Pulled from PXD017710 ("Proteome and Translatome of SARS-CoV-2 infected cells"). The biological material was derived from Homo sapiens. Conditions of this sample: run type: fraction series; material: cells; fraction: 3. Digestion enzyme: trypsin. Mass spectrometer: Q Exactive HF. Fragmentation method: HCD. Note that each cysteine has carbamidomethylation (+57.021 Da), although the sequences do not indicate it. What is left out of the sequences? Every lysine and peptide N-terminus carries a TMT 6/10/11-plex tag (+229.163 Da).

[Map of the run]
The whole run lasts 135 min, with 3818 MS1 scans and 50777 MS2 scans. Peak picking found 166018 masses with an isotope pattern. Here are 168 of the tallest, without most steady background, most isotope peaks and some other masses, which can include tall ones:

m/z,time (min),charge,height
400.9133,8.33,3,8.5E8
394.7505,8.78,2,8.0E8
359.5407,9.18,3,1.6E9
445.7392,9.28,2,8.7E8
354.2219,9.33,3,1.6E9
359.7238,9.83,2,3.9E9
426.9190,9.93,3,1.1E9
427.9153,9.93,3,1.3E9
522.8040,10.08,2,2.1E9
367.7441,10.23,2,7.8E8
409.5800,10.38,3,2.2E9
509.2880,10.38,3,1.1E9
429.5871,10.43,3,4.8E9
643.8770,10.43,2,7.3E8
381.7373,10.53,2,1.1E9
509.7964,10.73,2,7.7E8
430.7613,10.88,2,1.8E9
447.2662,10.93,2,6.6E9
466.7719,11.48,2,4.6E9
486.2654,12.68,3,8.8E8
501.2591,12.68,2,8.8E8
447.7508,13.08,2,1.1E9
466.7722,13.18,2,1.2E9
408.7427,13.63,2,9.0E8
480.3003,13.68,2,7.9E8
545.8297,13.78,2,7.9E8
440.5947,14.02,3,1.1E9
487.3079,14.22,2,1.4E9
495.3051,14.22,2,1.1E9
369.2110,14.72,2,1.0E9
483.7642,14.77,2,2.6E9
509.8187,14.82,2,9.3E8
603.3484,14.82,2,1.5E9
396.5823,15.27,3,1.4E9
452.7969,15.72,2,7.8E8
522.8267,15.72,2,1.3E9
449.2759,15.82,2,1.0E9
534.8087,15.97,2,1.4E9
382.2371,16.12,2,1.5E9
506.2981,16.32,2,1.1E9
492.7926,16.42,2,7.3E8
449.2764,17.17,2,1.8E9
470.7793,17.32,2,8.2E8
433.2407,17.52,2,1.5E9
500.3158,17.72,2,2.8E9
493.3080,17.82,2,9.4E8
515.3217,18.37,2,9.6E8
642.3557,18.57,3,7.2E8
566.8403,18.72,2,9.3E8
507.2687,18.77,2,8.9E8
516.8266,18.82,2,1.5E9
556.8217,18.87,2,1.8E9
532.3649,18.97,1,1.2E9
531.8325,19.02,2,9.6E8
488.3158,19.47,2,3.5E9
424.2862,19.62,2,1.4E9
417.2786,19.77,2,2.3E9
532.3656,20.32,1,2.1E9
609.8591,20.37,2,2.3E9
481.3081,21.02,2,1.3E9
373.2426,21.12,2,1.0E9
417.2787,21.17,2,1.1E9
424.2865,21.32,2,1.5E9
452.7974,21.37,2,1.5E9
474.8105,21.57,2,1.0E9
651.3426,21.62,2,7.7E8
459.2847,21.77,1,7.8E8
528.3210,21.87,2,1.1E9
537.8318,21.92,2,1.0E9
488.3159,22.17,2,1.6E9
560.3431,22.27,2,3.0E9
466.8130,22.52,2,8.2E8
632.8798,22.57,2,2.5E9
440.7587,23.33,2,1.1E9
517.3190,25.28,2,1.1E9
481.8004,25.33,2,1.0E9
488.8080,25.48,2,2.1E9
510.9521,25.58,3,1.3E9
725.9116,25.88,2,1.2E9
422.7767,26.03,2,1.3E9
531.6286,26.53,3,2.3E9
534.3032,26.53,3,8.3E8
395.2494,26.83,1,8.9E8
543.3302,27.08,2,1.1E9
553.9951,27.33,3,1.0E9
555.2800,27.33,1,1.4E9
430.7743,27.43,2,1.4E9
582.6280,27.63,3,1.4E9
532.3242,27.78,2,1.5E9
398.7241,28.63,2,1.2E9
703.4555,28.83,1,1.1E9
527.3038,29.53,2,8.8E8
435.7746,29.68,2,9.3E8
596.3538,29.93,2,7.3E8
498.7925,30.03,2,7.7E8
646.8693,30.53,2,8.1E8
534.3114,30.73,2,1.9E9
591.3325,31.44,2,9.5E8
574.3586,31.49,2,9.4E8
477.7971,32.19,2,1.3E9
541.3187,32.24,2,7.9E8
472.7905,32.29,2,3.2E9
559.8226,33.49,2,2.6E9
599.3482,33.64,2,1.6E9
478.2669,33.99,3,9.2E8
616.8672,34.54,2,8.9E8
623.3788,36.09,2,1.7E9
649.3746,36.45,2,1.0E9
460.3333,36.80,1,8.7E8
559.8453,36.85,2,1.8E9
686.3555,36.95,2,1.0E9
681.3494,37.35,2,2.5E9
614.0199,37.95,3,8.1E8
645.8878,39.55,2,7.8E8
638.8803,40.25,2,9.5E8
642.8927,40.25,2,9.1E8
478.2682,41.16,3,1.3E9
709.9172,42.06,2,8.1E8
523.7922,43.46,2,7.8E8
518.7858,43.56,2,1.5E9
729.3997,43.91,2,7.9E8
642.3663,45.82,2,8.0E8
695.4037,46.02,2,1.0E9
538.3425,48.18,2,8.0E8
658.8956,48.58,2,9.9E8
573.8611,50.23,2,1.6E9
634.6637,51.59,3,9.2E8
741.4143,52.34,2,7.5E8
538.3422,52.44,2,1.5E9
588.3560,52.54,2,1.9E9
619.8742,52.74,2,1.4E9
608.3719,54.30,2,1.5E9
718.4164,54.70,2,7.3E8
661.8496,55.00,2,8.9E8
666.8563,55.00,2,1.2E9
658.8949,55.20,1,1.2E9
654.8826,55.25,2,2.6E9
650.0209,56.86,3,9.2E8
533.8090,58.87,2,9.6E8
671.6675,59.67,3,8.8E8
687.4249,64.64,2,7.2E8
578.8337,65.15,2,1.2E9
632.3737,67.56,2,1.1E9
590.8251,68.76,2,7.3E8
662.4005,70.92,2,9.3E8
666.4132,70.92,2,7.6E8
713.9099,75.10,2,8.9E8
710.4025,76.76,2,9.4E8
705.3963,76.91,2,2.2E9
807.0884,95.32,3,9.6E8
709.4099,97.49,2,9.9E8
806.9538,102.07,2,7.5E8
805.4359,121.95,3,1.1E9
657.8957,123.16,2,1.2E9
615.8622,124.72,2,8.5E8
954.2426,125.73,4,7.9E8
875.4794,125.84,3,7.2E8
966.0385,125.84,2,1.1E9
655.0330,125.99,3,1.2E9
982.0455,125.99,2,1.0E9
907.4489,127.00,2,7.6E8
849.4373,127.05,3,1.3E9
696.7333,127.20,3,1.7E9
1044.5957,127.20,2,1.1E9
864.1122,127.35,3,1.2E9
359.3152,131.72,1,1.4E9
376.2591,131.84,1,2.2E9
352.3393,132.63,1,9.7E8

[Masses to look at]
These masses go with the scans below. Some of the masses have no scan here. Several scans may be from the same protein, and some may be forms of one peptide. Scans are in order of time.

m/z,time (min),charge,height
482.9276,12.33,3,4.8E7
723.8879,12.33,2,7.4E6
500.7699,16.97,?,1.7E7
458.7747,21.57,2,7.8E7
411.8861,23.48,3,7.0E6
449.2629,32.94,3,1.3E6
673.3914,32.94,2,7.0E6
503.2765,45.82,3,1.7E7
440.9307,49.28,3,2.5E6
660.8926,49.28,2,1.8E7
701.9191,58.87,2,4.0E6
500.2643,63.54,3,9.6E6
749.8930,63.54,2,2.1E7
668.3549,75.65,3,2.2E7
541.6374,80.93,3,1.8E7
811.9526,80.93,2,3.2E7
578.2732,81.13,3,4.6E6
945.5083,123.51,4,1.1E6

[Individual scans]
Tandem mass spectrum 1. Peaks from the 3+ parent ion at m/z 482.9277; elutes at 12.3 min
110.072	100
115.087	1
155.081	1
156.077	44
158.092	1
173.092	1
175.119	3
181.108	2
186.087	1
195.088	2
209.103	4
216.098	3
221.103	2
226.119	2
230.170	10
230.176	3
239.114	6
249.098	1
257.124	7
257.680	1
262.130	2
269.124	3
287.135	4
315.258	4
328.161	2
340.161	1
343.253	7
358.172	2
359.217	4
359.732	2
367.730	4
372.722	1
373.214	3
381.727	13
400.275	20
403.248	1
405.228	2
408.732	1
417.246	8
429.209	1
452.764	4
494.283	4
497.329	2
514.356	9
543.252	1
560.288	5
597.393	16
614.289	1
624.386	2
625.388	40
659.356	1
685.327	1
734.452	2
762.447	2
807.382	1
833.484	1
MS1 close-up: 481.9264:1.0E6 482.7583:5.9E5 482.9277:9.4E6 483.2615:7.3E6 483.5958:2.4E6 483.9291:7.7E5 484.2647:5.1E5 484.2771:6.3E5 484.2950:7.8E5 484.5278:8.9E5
Annotation: 156.077 [y1]; 257.124 [y2]; 328.161 [y3]; 543.252 [y5]; 614.289 [y6]; 685.327 [y7]; 343.253 [b1]; 400.275 [b2]; 497.329 [b3]; 625.388 [b4]; 762.447 [b5]; 381.727 [b5^2]; 833.484 [b6]; 417.246 [b6^2]; 452.764 [b7^2]; 239.114 [y2-H2O]; 372.722 [b5-H2O^2]; 373.214 [b5-NH3^2]; 408.732 [b6-NH3^2]; 494.283 [b8-H2O^2]; 315.258 [a1]; 597.393 [a4]; 734.452 [a5]; 155.081 [int GP]; 158.092 [int NA-CO]; 173.092 [int AT]; 181.108 [int HA-CO]; 186.087 [int NA]; 209.103 [int HA]; 216.098 [int TN]; 226.119 [int PQ]; 269.124 [int ATN-H2O]; 287.135 [int ATN]; 358.172 [int AATN]; 110.072 [imm. H]; 230.170 [intact tag]
Proposed sequence: IGPQHAATNATH (99%)
Protein: Ras-related protein Rab-2A (RAB2A, P61019)

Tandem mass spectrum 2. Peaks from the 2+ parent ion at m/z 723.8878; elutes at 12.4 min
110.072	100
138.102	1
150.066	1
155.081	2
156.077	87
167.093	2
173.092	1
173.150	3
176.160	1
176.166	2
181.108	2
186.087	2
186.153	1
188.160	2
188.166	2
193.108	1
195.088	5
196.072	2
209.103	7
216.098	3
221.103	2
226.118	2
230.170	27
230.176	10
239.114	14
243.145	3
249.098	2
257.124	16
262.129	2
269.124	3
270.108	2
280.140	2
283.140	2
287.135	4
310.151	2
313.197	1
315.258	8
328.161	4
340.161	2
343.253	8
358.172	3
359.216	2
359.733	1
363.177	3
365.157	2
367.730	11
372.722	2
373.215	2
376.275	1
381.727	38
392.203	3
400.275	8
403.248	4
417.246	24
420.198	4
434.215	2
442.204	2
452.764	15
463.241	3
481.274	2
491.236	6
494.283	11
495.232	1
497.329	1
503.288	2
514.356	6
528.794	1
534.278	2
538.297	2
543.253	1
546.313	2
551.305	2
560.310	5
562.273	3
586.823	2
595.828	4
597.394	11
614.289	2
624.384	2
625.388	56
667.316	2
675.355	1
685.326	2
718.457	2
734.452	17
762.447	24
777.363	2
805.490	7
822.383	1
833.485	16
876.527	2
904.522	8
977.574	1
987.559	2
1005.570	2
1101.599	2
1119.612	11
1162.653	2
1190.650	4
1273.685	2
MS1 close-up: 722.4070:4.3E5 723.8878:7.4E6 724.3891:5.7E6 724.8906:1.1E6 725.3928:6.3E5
Same neutral mass as scan 1, at another charge and at about the same time. Recurring here: that scan's b6^2, b7^2, y1, y2, y3, y5, y6 and y7.
Annotation: 156.077 [y1]; 257.124 [y2]; 328.161 [y3]; 442.204 [y4]; 543.253 [y5]; 614.289 [y6]; 685.326 [y7]; 822.383 [y8]; 343.253 [b1]; 400.275 [b2]; 497.329 [b3]; 625.388 [b4]; 762.447 [b5]; 833.485 [b6]; 417.246 [b6^2]; 904.522 [b7]; 452.764 [b7^2]; 1005.570 [b8]; 503.288 [b8^2]; 1119.612 [b9]; 560.310 [b9^2]; 1190.650 [b10]; 595.828 [b10^2]; 239.114 [y2-H2O]; 310.151 [y3-H2O]; 667.316 [y7-H2O]; 987.559 [b8-H2O]; 494.283 [b8-H2O^2]; 1101.599 [b9-H2O]; 551.305 [b9-H2O^2]; 586.823 [b10-H2O^2]; 1273.685 [b11-H2O]; 315.258 [a1]; 597.394 [a4]; 734.452 [a5]; 805.490 [a6]; 876.527 [a7]; 977.574 [a8]; 1162.653 [a10]; 155.081 [int GP]; 173.092 [int AT]; 181.108 [int HA-CO]; 186.087 [int NA]; 209.103 [int HA]; 216.098 [int TN]; 226.118 [int PQ]; 269.124 [int ATN-H2O]; 280.140 [int HAA]; 283.140 [int GPQ]; 287.135 [int ATN]; 358.172 [int AATN]; 363.177 [int PQH]; 420.198 [int GPQH]; 434.215 [int PQHA]; 110.072 [imm. H]; 230.170 [intact tag]
Proposed sequence: IGPQHAATNATH (99%)
Protein: Ras-related protein Rab-2A (RAB2A, P61019)

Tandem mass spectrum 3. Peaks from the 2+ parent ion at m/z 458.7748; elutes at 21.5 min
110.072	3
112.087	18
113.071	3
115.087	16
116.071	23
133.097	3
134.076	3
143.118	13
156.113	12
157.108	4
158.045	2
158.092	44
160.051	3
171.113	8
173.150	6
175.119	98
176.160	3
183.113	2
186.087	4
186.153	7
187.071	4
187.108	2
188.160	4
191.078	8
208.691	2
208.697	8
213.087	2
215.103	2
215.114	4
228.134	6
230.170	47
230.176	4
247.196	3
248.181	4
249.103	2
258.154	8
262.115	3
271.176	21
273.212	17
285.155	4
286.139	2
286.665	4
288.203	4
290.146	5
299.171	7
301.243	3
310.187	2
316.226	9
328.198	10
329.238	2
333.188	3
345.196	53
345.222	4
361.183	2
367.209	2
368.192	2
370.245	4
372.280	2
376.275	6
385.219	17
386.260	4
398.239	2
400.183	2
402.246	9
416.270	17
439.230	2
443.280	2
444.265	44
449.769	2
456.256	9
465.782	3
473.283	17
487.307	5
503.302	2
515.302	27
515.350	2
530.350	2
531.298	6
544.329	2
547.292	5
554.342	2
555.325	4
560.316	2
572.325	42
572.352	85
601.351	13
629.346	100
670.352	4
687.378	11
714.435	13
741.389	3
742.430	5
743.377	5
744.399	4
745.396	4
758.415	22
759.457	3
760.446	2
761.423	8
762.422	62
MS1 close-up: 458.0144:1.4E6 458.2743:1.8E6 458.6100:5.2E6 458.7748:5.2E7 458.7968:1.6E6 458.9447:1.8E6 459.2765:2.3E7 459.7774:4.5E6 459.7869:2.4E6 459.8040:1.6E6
Annotation: 175.119 [y1]; 288.203 [y2]; 345.222 [y3]; 402.246 [y4]; 473.283 [y5]; 572.352 [y6]; 345.196 [b1]; 444.265 [b2]; 515.302 [b3]; 572.325 [b4]; 629.346 [b5]; 742.430 [b6]; 157.108 [y1-H2O]; 158.092 [y1-NH3]; 271.176 [y2-NH3]; 328.198 [y3-NH3]; 385.219 [y4-NH3]; 456.256 [y5-NH3]; 555.325 [y6-NH3]; 416.270 [a2]; 487.307 [a3]; 544.329 [a4]; 601.351 [a5]; 714.435 [a6]; 449.769 [precursor-H2O^2]; 143.118 [int VA-CO]; 171.113 [int VA]; 186.087 [int AGG]; 228.134 [int VAG]; 285.155 [int VAGG]; 299.171 [int AGGL]; 112.087 [imm. R-NH3]; 230.170 [intact tag]
Proposed sequence: DVAGGLR (99%)
Protein: Talin-1 (TLN1, Q9Y490)

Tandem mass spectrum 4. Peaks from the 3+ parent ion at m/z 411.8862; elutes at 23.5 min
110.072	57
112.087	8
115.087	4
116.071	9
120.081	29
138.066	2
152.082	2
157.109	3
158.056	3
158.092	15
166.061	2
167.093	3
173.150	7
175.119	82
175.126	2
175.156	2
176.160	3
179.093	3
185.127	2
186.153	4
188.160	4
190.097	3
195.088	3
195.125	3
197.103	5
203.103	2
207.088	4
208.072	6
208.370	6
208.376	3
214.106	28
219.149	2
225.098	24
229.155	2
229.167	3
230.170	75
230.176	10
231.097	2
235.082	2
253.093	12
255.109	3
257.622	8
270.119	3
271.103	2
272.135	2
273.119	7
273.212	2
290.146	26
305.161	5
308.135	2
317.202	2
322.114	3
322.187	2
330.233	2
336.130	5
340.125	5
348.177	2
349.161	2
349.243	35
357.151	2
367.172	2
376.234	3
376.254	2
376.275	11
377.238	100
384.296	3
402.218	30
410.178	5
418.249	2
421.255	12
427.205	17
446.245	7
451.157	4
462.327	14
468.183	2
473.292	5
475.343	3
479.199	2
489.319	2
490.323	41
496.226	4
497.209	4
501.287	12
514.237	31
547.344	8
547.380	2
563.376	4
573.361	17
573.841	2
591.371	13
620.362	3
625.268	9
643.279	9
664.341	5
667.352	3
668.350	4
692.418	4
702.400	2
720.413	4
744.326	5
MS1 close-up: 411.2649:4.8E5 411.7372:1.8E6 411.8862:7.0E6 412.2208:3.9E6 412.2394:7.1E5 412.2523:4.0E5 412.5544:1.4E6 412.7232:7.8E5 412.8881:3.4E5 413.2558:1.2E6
Annotation: 175.119 [y1]; 290.146 [y2]; 427.205 [y3]; 214.106 [y3^2]; 514.237 [y4]; 257.622 [y4^2]; 643.279 [y5]; 744.326 [y6]; 377.238 [b1]; 490.323 [b2]; 591.371 [b3]; 720.413 [b4]; 157.109 [y1-H2O]; 158.092 [y1-NH3]; 272.135 [y2-H2O]; 273.119 [y2-NH3]; 410.178 [y3-NH3]; 496.226 [y4-H2O]; 497.209 [y4-NH3]; 625.268 [y5-H2O]; 573.361 [b3-H2O]; 702.400 [b4-H2O]; 349.243 [a1]; 462.327 [a2]; 563.376 [a3]; 692.418 [a4]; 197.103 [int SH-CO]; 203.103 [int TE-CO]; 207.088 [int SH-H2O]; 225.098 [int SH]; 231.097 [int TE]; 253.093 [int HD]; 322.114 [int SHD-H2O]; 340.125 [int SHD]; 110.072 [imm. H]; 112.087 [imm. R-NH3]; 120.081 [imm. F]; 230.170 [intact tag]
Proposed sequence: FLTESHDR (99%)
Protein: Serine protease HTRA1 (HTRA1, Q92743)

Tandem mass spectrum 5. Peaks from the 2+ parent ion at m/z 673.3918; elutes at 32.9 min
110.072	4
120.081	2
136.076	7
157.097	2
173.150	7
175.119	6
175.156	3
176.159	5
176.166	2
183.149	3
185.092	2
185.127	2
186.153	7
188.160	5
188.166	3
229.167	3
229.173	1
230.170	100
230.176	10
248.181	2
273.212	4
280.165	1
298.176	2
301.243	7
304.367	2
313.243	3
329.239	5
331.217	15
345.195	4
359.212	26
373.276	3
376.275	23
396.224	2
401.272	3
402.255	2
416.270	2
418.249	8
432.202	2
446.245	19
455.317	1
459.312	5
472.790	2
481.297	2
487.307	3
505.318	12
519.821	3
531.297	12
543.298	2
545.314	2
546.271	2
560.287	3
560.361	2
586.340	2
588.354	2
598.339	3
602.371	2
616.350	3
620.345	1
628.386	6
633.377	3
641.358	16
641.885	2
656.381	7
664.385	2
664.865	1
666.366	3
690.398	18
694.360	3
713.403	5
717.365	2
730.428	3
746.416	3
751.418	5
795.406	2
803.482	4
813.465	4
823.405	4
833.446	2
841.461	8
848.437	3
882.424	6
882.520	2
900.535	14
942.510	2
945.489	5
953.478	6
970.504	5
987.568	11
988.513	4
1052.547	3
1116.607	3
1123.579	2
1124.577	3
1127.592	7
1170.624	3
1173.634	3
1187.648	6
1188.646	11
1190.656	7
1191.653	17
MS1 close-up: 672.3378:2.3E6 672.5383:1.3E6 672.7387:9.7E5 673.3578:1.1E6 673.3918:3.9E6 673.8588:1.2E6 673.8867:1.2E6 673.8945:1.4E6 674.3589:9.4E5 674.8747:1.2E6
Annotation: 376.275 [y1]; 505.318 [y2]; 633.377 [y3]; 690.398 [y4]; 803.482 [y5]; 900.535 [y6]; 987.568 [y7]; 359.212 [b1]; 446.245 [b2]; 543.298 [b3]; 656.381 [b4]; 713.403 [b5]; 841.461 [b6]; 970.504 [b7]; 487.307 [y2-H2O]; 616.350 [y3-NH3]; 882.520 [y6-H2O]; 953.478 [b7-NH3]; 331.217 [a1]; 418.249 [a2]; 628.386 [a4]; 813.465 [a6]; 942.510 [a7]; 664.385 [precursor-H2O^2]; 280.165 [int SPL-H2O]; 298.176 [int SPL]; 396.224 [int PLGQ]; 230.170 [intact tag]
Proposed sequence: ESPLGQEK (99%)
Protein: Cyclin-H (CCNH, P51946)

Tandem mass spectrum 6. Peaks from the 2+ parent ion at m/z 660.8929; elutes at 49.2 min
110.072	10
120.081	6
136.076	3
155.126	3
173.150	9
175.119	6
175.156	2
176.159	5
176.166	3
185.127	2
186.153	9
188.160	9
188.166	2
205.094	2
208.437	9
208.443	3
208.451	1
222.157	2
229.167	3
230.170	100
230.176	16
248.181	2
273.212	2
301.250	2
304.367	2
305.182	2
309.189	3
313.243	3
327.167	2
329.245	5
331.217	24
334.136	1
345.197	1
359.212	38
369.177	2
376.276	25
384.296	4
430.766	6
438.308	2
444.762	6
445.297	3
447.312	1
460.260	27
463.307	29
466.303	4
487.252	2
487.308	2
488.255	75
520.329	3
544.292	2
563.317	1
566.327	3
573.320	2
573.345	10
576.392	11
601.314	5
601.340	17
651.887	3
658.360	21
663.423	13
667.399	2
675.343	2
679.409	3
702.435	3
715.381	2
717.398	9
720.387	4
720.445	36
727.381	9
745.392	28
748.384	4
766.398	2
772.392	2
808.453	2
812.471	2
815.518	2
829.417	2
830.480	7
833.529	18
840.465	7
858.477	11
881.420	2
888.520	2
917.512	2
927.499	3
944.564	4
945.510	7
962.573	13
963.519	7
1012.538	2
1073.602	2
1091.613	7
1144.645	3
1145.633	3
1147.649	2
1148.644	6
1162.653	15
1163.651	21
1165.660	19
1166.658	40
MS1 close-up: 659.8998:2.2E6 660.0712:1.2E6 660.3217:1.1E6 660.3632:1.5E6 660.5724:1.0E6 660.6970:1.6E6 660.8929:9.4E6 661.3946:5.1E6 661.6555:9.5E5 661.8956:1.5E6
Annotation: 376.276 [y1]; 463.307 [y2]; 576.392 [y3]; 663.423 [y4]; 720.445 [y5]; 833.529 [y6]; 962.573 [y7]; 359.212 [b1]; 488.255 [b2]; 601.340 [b3]; 658.360 [b4]; 745.392 [b5]; 858.477 [b6]; 945.510 [b7]; 445.297 [y2-H2O]; 702.435 [y5-H2O]; 815.518 [y6-H2O]; 944.564 [y7-H2O]; 727.381 [b5-H2O]; 840.465 [b6-H2O]; 927.499 [b7-H2O]; 331.217 [a1]; 460.260 [a2]; 573.345 [a3]; 717.398 [a5]; 830.480 [a6]; 917.512 [a7]; 651.887 [precursor-H2O^2]; 230.170 [intact tag]
Proposed sequence: EEIGSLSK (99%)
Protein: STE20-like serine/threonine-protein kinase (SLK, Q9H2G2)

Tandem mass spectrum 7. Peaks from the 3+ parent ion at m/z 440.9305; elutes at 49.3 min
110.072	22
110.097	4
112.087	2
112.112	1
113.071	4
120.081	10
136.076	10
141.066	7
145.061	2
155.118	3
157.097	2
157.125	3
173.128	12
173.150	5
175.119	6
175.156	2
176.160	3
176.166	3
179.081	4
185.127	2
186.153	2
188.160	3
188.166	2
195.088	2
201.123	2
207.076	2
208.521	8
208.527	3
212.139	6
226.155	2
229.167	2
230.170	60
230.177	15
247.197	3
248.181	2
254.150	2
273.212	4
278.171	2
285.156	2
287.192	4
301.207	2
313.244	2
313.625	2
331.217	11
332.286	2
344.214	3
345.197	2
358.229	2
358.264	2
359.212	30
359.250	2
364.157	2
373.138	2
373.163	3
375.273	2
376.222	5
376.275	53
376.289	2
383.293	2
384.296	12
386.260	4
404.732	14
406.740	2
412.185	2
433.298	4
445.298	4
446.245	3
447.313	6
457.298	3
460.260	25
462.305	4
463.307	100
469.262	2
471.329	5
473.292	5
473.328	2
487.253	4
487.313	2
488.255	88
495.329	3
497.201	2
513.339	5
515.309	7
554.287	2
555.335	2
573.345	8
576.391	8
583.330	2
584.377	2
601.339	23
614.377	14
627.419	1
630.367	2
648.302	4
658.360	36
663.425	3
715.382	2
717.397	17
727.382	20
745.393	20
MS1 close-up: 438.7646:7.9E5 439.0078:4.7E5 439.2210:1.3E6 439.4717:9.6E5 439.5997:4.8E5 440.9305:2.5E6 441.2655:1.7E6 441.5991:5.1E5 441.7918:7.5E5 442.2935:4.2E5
The same neutral mass as scan 6, in a different charge state and at about the same time. Shared peaks include that scan's b2, b3, b4, b5, y1, y2, y3 and y4.
Annotation: 376.275 [y1]; 463.307 [y2]; 576.391 [y3]; 663.425 [y4]; 359.212 [b1]; 488.255 [b2]; 601.339 [b3]; 658.360 [b4]; 745.393 [b5]; 358.264 [y1-H2O]; 359.250 [y1-NH3]; 445.298 [y2-H2O]; 583.330 [b3-H2O]; 727.382 [b5-H2O]; 331.217 [a1]; 460.260 [a2]; 573.345 [a3]; 630.367 [a4]; 717.397 [a5]; 145.061 [int GS]; 173.128 [int SL-CO]; 201.123 [int SL]; 230.170 [intact tag]
Proposed sequence: EEIGSLSK (99%)
Protein: STE20-like serine/threonine-protein kinase (SLK, Q9H2G2)

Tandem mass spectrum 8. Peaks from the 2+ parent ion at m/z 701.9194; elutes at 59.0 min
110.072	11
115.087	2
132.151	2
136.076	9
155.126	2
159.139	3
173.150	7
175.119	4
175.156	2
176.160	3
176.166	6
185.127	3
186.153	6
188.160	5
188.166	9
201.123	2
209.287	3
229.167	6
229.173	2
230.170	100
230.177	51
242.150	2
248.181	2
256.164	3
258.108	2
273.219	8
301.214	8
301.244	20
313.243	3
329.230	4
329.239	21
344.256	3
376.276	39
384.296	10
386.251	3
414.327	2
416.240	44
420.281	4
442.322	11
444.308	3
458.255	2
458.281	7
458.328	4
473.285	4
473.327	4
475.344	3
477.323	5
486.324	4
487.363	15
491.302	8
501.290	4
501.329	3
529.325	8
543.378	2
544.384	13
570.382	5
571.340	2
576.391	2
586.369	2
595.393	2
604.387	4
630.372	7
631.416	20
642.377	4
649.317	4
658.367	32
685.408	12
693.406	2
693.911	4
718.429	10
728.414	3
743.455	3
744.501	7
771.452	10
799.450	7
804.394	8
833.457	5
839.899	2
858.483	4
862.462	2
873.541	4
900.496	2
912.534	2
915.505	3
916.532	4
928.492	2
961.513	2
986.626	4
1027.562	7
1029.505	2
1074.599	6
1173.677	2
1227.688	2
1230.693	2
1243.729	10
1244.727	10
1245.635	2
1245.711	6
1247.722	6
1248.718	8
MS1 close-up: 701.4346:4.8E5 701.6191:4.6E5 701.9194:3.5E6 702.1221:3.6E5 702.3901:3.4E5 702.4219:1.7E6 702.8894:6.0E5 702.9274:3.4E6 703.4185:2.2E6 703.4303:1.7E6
Annotation: 376.276 [y1]; 491.302 [y2]; 604.387 [y3]; 718.429 [y4]; 833.457 [y5]; 961.513 [y6]; 1074.599 [y7]; 329.239 [b1]; 442.322 [b2]; 570.382 [b3]; 685.408 [b4]; 799.450 [b5]; 912.534 [b6]; 1027.562 [b7]; 301.244 [a1]; 414.327 [a2]; 771.452 [a5]; 693.406 [precursor-NH3^2]; 230.170 [intact tag]
Proposed sequence: VLQDNLDK (99%)
Protein: Mitochondrial inner membrane m-AAA protease component paraplegin (SPG7, Q9UQ90)

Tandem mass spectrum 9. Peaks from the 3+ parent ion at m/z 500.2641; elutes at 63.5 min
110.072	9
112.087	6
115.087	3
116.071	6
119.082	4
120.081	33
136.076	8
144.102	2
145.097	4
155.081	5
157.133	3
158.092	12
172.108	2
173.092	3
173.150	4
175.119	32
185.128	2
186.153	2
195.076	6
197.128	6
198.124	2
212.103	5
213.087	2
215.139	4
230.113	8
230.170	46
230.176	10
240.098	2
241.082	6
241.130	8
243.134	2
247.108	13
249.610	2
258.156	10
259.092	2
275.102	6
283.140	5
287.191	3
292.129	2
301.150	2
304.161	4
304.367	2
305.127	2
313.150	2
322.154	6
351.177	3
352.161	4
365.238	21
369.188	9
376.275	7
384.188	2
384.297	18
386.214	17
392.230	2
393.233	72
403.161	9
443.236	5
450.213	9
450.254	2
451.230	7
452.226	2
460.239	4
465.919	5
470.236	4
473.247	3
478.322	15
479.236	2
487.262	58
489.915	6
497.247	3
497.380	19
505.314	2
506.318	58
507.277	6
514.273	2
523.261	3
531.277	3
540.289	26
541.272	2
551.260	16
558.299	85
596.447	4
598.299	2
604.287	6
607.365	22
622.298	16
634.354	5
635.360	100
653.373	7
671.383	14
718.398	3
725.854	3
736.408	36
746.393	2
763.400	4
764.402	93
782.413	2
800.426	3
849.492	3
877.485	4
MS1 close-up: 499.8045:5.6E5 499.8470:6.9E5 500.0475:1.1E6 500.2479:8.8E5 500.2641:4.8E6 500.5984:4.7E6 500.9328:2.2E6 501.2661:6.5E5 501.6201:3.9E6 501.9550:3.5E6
Annotation: 175.119 [y1]; 322.154 [y2]; 450.213 [y3]; 551.260 [y4]; 622.298 [y5]; 393.233 [b1]; 506.318 [b2]; 635.360 [b3]; 764.402 [b4]; 877.485 [b5]; 158.092 [y1-NH3]; 258.156 [y2-CH4SO]; 305.127 [y2-NH3]; 386.214 [y3-CH4SO]; 487.262 [y4-CH4SO]; 558.299 [y5-CH4SO]; 604.287 [y5-H2O]; 671.383 [y6-CH4SO]; 800.426 [y7-CH4SO]; 746.393 [b4-H2O]; 365.238 [a1]; 478.322 [a2]; 607.365 [a3]; 736.408 [a4]; 849.492 [a5]; 145.097 [int AT-CO]; 155.081 [int AT-H2O]; 157.133 [int IA-CO]; 173.092 [int AT]; 185.128 [int IA]; 212.103 [int TQ-H2O]; 215.139 [int LE-CO]; 230.113 [int TQ]; 241.082 [int EE-H2O]; 243.134 [int LE]; 259.092 [int EE]; 283.140 [int ATQ-H2O]; 301.150 [int ATQ]; 112.087 [imm. R-NH3]; 136.076 [imm. Y]; 230.170 [intact tag]
Proposed sequence: YLEEIATQM[Oxidation]R (99%)
Protein: ATP-dependent 6-phosphofructokinase, platelet type (PFKP, Q01813)

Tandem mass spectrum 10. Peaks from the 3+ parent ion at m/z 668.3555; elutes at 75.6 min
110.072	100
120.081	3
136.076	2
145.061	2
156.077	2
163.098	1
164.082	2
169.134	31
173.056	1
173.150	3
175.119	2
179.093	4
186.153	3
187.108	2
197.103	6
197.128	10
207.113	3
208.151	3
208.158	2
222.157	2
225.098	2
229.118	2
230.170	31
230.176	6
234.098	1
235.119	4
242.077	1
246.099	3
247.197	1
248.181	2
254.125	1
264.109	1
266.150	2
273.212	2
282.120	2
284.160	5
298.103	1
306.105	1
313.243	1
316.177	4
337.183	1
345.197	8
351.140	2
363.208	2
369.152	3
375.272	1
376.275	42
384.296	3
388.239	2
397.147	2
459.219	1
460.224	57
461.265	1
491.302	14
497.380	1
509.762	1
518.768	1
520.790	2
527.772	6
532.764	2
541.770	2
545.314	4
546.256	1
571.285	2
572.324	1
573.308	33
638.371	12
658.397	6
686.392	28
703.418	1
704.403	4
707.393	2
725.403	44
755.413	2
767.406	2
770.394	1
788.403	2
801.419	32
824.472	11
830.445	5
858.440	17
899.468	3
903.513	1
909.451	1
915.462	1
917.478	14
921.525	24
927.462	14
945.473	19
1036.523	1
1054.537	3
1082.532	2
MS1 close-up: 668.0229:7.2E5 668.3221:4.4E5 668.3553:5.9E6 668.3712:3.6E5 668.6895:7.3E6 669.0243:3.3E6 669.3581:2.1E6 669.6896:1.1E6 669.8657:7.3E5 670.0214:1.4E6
Annotation: 376.275 [y1]; 491.302 [y2]; 638.371 [y3]; 725.403 [y4]; 363.208 [y4^2]; 824.472 [y5]; 921.525 [y6]; 461.265 [y6^2]; 345.197 [b1]; 460.224 [b2]; 573.308 [b3]; 686.392 [b4]; 801.419 [b5]; 858.440 [b6]; 945.473 [b7]; 1082.532 [b8]; 541.770 [b8^2]; 707.393 [y4-H2O]; 903.513 [y6-H2O]; 520.790 [y7-H2O^2]; 927.462 [b7-H2O]; 532.764 [b8-H2O^2]; 545.314 [a3]; 658.397 [a4]; 830.445 [a6]; 917.478 [a7]; 1054.537 [a8]; 145.061 [int GS]; 169.134 [int PV-CO]; 173.056 [int N[Deamidated]G]; 187.108 [int VS]; 197.103 [int SH-CO]; 197.128 [int PV]; 225.098 [int SH]; 229.118 [int DI]; 235.119 [int HP]; 264.109 [int GSH-H2O]; 266.150 [int PVS-H2O]; 282.120 [int GSH]; 284.160 [int PVS]; 397.147 [int N[Deamidated]GSH]; 546.256 [int PVSFD]; 110.072 [imm. H]; 120.081 [imm. F]; 230.170 [intact tag]
Proposed sequence: DDILN[Deamidated]GSHPVSFDK (99%)
Protein: Talin-1 (TLN1, Q9Y490)

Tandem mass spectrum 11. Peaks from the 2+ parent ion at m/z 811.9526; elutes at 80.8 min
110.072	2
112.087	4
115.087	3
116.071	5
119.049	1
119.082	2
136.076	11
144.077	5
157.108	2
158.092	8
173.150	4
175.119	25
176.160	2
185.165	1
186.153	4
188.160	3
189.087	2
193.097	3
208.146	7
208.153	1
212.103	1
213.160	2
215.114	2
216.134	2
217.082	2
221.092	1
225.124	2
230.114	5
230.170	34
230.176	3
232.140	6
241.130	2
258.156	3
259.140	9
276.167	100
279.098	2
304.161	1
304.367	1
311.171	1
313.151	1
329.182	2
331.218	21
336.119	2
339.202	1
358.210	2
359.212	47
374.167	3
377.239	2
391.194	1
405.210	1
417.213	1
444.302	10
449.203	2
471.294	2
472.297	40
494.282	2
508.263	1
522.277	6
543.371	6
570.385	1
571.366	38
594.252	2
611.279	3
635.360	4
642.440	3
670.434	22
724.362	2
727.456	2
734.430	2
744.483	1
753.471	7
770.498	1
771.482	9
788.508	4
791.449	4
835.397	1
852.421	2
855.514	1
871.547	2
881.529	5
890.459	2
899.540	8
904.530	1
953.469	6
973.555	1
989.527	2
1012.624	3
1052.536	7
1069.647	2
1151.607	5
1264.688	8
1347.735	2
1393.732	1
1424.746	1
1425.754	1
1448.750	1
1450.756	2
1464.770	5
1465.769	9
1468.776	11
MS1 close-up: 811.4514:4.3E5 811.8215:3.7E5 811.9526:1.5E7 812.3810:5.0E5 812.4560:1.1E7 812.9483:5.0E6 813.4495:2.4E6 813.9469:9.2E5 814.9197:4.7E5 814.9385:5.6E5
Annotation: 175.119 [y1]; 276.167 [y2]; 391.194 [y3]; 611.279 [y5]; 724.362 [y6]; 852.421 [y7]; 953.469 [y8]; 1052.536 [y9]; 1151.607 [y10]; 1264.688 [y11]; 359.212 [b1]; 472.297 [b2]; 571.366 [b3]; 670.434 [b4]; 771.482 [b5]; 899.540 [b6]; 1012.624 [b7]; 1069.647 [b8]; 1347.735 [b10]; 157.108 [y1-H2O]; 158.092 [y1-NH3]; 258.156 [y2-H2O]; 259.140 [y2-NH3]; 374.167 [y3-NH3]; 594.252 [y5-NH3]; 835.397 [y7-NH3]; 753.471 [b5-H2O]; 881.529 [b6-H2O]; 331.218 [a1]; 444.302 [a2]; 543.371 [a3]; 642.440 [a4]; 871.547 [a6]; 185.165 [int LV-CO]; 189.087 [int DT-CO]; 193.097 [int GY-CO]; 212.103 [int TQ-H2O]; 213.160 [int LV]; 217.082 [int DT]; 221.092 [int GY]; 230.114 [int TQ]; 279.098 [int YD]; 311.171 [int VTQ-H2O]; 329.182 [int VTQ]; 336.119 [int GYD]; 449.203 [int LGYD]; 112.087 [imm. R-NH3]; 136.076 [imm. Y]; 230.170 [intact tag]
Proposed sequence: ELVVTQLGYDTR (99%)
Protein: ATP-dependent 6-phosphofructokinase, platelet type (PFKP, Q01813)
Another precursor seems to contribute: EYIVGLSVETER, charge 2, m/z 812.45; its peaks: 304.161 [y2]; 405.210 [y3]; 522.277 [b2]; 635.360 [b3]; 734.430 [b4]; 791.449 [b5]; 890.459 [y8]; 904.530 [b6]; 989.527 [y9]

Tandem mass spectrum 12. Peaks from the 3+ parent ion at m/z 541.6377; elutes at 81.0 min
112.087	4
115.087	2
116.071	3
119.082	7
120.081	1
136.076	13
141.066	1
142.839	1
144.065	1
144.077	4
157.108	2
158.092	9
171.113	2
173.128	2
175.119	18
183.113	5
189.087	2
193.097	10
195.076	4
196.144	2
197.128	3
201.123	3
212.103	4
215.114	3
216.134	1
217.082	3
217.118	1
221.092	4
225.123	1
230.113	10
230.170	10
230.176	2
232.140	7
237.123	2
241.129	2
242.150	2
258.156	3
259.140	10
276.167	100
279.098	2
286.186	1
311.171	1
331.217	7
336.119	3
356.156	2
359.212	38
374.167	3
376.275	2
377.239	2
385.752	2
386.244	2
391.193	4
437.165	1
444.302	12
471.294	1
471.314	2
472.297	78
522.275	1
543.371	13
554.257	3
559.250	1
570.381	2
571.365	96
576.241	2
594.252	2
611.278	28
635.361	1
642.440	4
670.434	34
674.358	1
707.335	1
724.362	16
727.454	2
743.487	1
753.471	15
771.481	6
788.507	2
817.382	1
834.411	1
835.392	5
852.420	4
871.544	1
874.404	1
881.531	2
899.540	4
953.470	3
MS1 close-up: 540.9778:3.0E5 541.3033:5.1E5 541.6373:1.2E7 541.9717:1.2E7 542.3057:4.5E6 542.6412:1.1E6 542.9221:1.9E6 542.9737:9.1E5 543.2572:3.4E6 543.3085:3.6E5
Same neutral mass as scan 11, in a different charge state and at about the same time. The peaks in common include that scan's b6, y1, y2, y3, y5, y6, y7 and y8.
Annotation: 175.119 [y1]; 276.167 [y2]; 391.193 [y3]; 554.257 [y4]; 611.278 [y5]; 724.362 [y6]; 852.420 [y7]; 953.470 [y8]; 359.212 [b1]; 472.297 [b2]; 571.365 [b3]; 670.434 [b4]; 771.481 [b5]; 899.540 [b6]; 157.108 [y1-H2O]; 158.092 [y1-NH3]; 258.156 [y2-H2O]; 259.140 [y2-NH3]; 374.167 [y3-NH3]; 594.252 [y5-NH3]; 707.335 [y6-NH3]; 834.411 [y7-H2O]; 835.392 [y7-NH3]; 753.471 [b5-H2O]; 881.531 [b6-H2O]; 331.217 [a1]; 444.302 [a2]; 543.371 [a3]; 642.440 [a4]; 743.487 [a5]; 871.544 [a6]; 171.113 [int LG]; 173.128 [int VT-CO]; 183.113 [int VT-H2O]; 189.087 [int DT-CO]; 193.097 [int GY-CO]; 201.123 [int VT]; 212.103 [int TQ-H2O]; 217.082 [int DT]; 221.092 [int GY]; 230.113 [int TQ]; 242.150 [int QL]; 279.098 [int YD]; 336.119 [int GYD]; 437.165 [int GYDT]; 112.087 [imm. R-NH3]; 136.076 [imm. Y]; 230.170 [intact tag]
Proposed sequence: ELVVTQLGYDTR (99%)
Protein: ATP-dependent 6-phosphofructokinase, platelet type (PFKP, Q01813)

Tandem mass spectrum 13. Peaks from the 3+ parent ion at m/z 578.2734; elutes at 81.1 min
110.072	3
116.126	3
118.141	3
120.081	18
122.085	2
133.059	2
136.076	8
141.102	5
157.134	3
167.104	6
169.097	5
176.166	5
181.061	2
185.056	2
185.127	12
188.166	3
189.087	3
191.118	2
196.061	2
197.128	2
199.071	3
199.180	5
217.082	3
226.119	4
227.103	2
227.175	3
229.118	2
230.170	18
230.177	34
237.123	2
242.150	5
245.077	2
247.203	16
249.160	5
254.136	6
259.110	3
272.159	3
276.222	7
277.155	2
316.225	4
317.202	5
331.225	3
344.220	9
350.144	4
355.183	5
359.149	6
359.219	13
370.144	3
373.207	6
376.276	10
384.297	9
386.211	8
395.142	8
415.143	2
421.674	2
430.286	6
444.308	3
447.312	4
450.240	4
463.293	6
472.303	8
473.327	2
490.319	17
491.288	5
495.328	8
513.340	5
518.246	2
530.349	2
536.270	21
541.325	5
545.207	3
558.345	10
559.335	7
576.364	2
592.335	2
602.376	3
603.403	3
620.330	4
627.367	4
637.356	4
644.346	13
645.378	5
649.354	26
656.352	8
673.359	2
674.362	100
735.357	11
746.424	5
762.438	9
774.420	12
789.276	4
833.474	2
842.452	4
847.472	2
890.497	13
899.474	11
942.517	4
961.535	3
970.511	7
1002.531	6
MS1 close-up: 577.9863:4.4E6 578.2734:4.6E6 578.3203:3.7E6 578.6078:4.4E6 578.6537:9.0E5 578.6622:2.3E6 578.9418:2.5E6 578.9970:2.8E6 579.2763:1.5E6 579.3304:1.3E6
Annotation: nothing assigned
Proposed sequence: none found
Several fragments fit a peptide of similar m/z: SLQSELDEINK, charge 3, m/z 578.66; its peaks: 376.276 [y1]; 430.286 [b2]; 490.319 [y2]; 558.345 [b3]; 603.403 [y3]; 645.378 [b4]; 774.420 [b5]; 847.472 [y5]; 1002.531 [b7]

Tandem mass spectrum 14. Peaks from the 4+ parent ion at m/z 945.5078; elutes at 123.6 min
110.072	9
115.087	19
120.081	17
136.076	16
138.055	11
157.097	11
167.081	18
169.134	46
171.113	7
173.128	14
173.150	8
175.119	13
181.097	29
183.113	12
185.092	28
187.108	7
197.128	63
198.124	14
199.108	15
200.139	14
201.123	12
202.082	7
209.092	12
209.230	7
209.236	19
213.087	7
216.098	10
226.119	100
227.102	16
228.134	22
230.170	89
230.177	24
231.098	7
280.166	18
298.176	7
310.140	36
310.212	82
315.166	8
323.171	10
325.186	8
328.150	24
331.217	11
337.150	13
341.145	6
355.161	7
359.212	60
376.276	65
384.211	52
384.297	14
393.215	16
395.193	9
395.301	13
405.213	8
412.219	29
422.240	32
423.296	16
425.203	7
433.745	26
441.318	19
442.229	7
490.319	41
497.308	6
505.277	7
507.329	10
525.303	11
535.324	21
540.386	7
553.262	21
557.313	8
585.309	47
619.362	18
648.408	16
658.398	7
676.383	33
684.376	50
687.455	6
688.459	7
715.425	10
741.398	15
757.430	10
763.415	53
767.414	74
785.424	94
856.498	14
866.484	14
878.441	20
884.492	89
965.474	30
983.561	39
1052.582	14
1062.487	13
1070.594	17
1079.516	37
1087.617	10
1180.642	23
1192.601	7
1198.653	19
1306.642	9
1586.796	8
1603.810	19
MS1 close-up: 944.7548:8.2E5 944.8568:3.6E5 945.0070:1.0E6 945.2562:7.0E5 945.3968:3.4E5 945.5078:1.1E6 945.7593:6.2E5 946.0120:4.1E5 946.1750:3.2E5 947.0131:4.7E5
Annotation: 376.276 [y1]; 490.319 [y2]; 619.362 [y3]; 676.383 [y4]; 763.415 [y5]; 878.441 [y6]; 965.474 [y7]; 1079.516 [y8]; 1192.601 [y9]; 1306.642 [y10]; 1603.810 [y13]; 359.212 [b1]; 585.309 [b3]; 684.376 [b4]; 785.424 [b5]; 884.492 [b6]; 983.561 [b7]; 1070.594 [b8]; 1198.653 [b9]; 1062.487 [y8-NH3]; 1586.796 [y13-NH3]; 767.414 [b5-H2O]; 866.484 [b6-H2O]; 1052.582 [b8-H2O]; 1180.642 [b9-H2O]; 331.217 [a1]; 557.313 [a3]; 757.430 [a5]; 856.498 [a6]; 157.097 [int PS-CO]; 167.081 [int PS-H2O]; 169.134 [int PV-CO]; 171.113 [int PT-CO]; 173.128 [int VT-CO]; 181.097 [int PT-H2O]; 183.113 [int VT-H2O]; 185.092 [int PS]; 187.108 [int VS]; 197.128 [int PV]; 198.124 [int QP-CO]; 199.108 [int PT]; 200.139 [int IN-CO]; 201.123 [int VT]; 202.082 [int NS]; 209.092 [int PE-H2O]; 213.087 [int TE-H2O]; 216.098 [int SQ]; 226.119 [int QP]; 227.102 [int PE]; 228.134 [int IN]; 231.098 [int TE]; 280.166 [int IPS-H2O]; 298.176 [int IPS]; 310.140 [int PTE-H2O]; 310.212 [int PVL]; 315.166 [int VSQ]; 323.171 [int PQP]; 325.186 [int QPV]; 328.150 [int PTE]; 337.150 [int EPQ-H2O]; 355.161 [int EPQ]; 412.219 [int VSQP]; 422.240 [int PQPV]; 423.296 [int PVLI]; 425.203 [int PTEP]; 525.303 [int PSINI]; 535.324 [int PQPVL]; 553.262 [int PTEPQ]; 648.408 [int PQPVLI]; 230.170 [intact tag]
Proposed sequence: EPEVTVVSQPTEPQPVLIPSININSDSGENK at M+3 (98%)
Protein: STE20-like serine/threonine-protein kinase (SLK, Q9H2G2)

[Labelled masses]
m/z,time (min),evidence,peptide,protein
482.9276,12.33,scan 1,IGPQHAATNATH,RAB2A
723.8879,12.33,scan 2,IGPQHAATNATH,RAB2A
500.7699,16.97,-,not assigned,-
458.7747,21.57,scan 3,DVAGGLR,TLN1
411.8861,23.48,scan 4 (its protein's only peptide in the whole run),FLTESHDR,HTRA1 (rests on one peptide)
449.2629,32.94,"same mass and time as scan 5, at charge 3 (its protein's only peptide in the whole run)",ESPLGQEK,CCNH (rests on one peptide)
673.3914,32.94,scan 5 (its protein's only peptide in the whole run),ESPLGQEK,CCNH (rests on one peptide)
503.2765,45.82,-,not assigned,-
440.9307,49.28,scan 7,EEIGSLSK,SLK
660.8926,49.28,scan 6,EEIGSLSK,SLK
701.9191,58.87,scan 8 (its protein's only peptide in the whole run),VLQDNLDK,SPG7 (rests on one peptide)
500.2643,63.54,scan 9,YLEEIATQM[Oxidation]R,PFKP
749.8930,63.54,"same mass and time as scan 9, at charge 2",YLEEIATQM[Oxidation]R,PFKP
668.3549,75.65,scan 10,DDILN[Deamidated]GSHPVSFDK,TLN1
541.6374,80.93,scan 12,ELVVTQLGYDTR,PFKP
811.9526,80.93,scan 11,ELVVTQLGYDTR,PFKP
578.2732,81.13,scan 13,not assigned,-
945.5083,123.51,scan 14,EPEVTVVSQPTEPQPVLIPSININSDSGENK at M+3,SLK

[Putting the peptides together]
- Scans 3 and 10: 2 peptides of Talin-1 (TLN1, Q9Y490). These scans cover residues 221-234 and 1123-1129 of its 2541 residues.
- Scans 6, 7 and 14: 2 peptides of STE20-like serine/threonine-protein kinase (SLK, Q9H2G2). These scans cover residues 693-731 of its 1235 residues.
- Scans 9, 11 and 12: 2 peptides of ATP-dependent 6-phosphofructokinase, platelet type (PFKP, Q01813). These scans cover residues 290-301 and 487-496 of its 784 residues.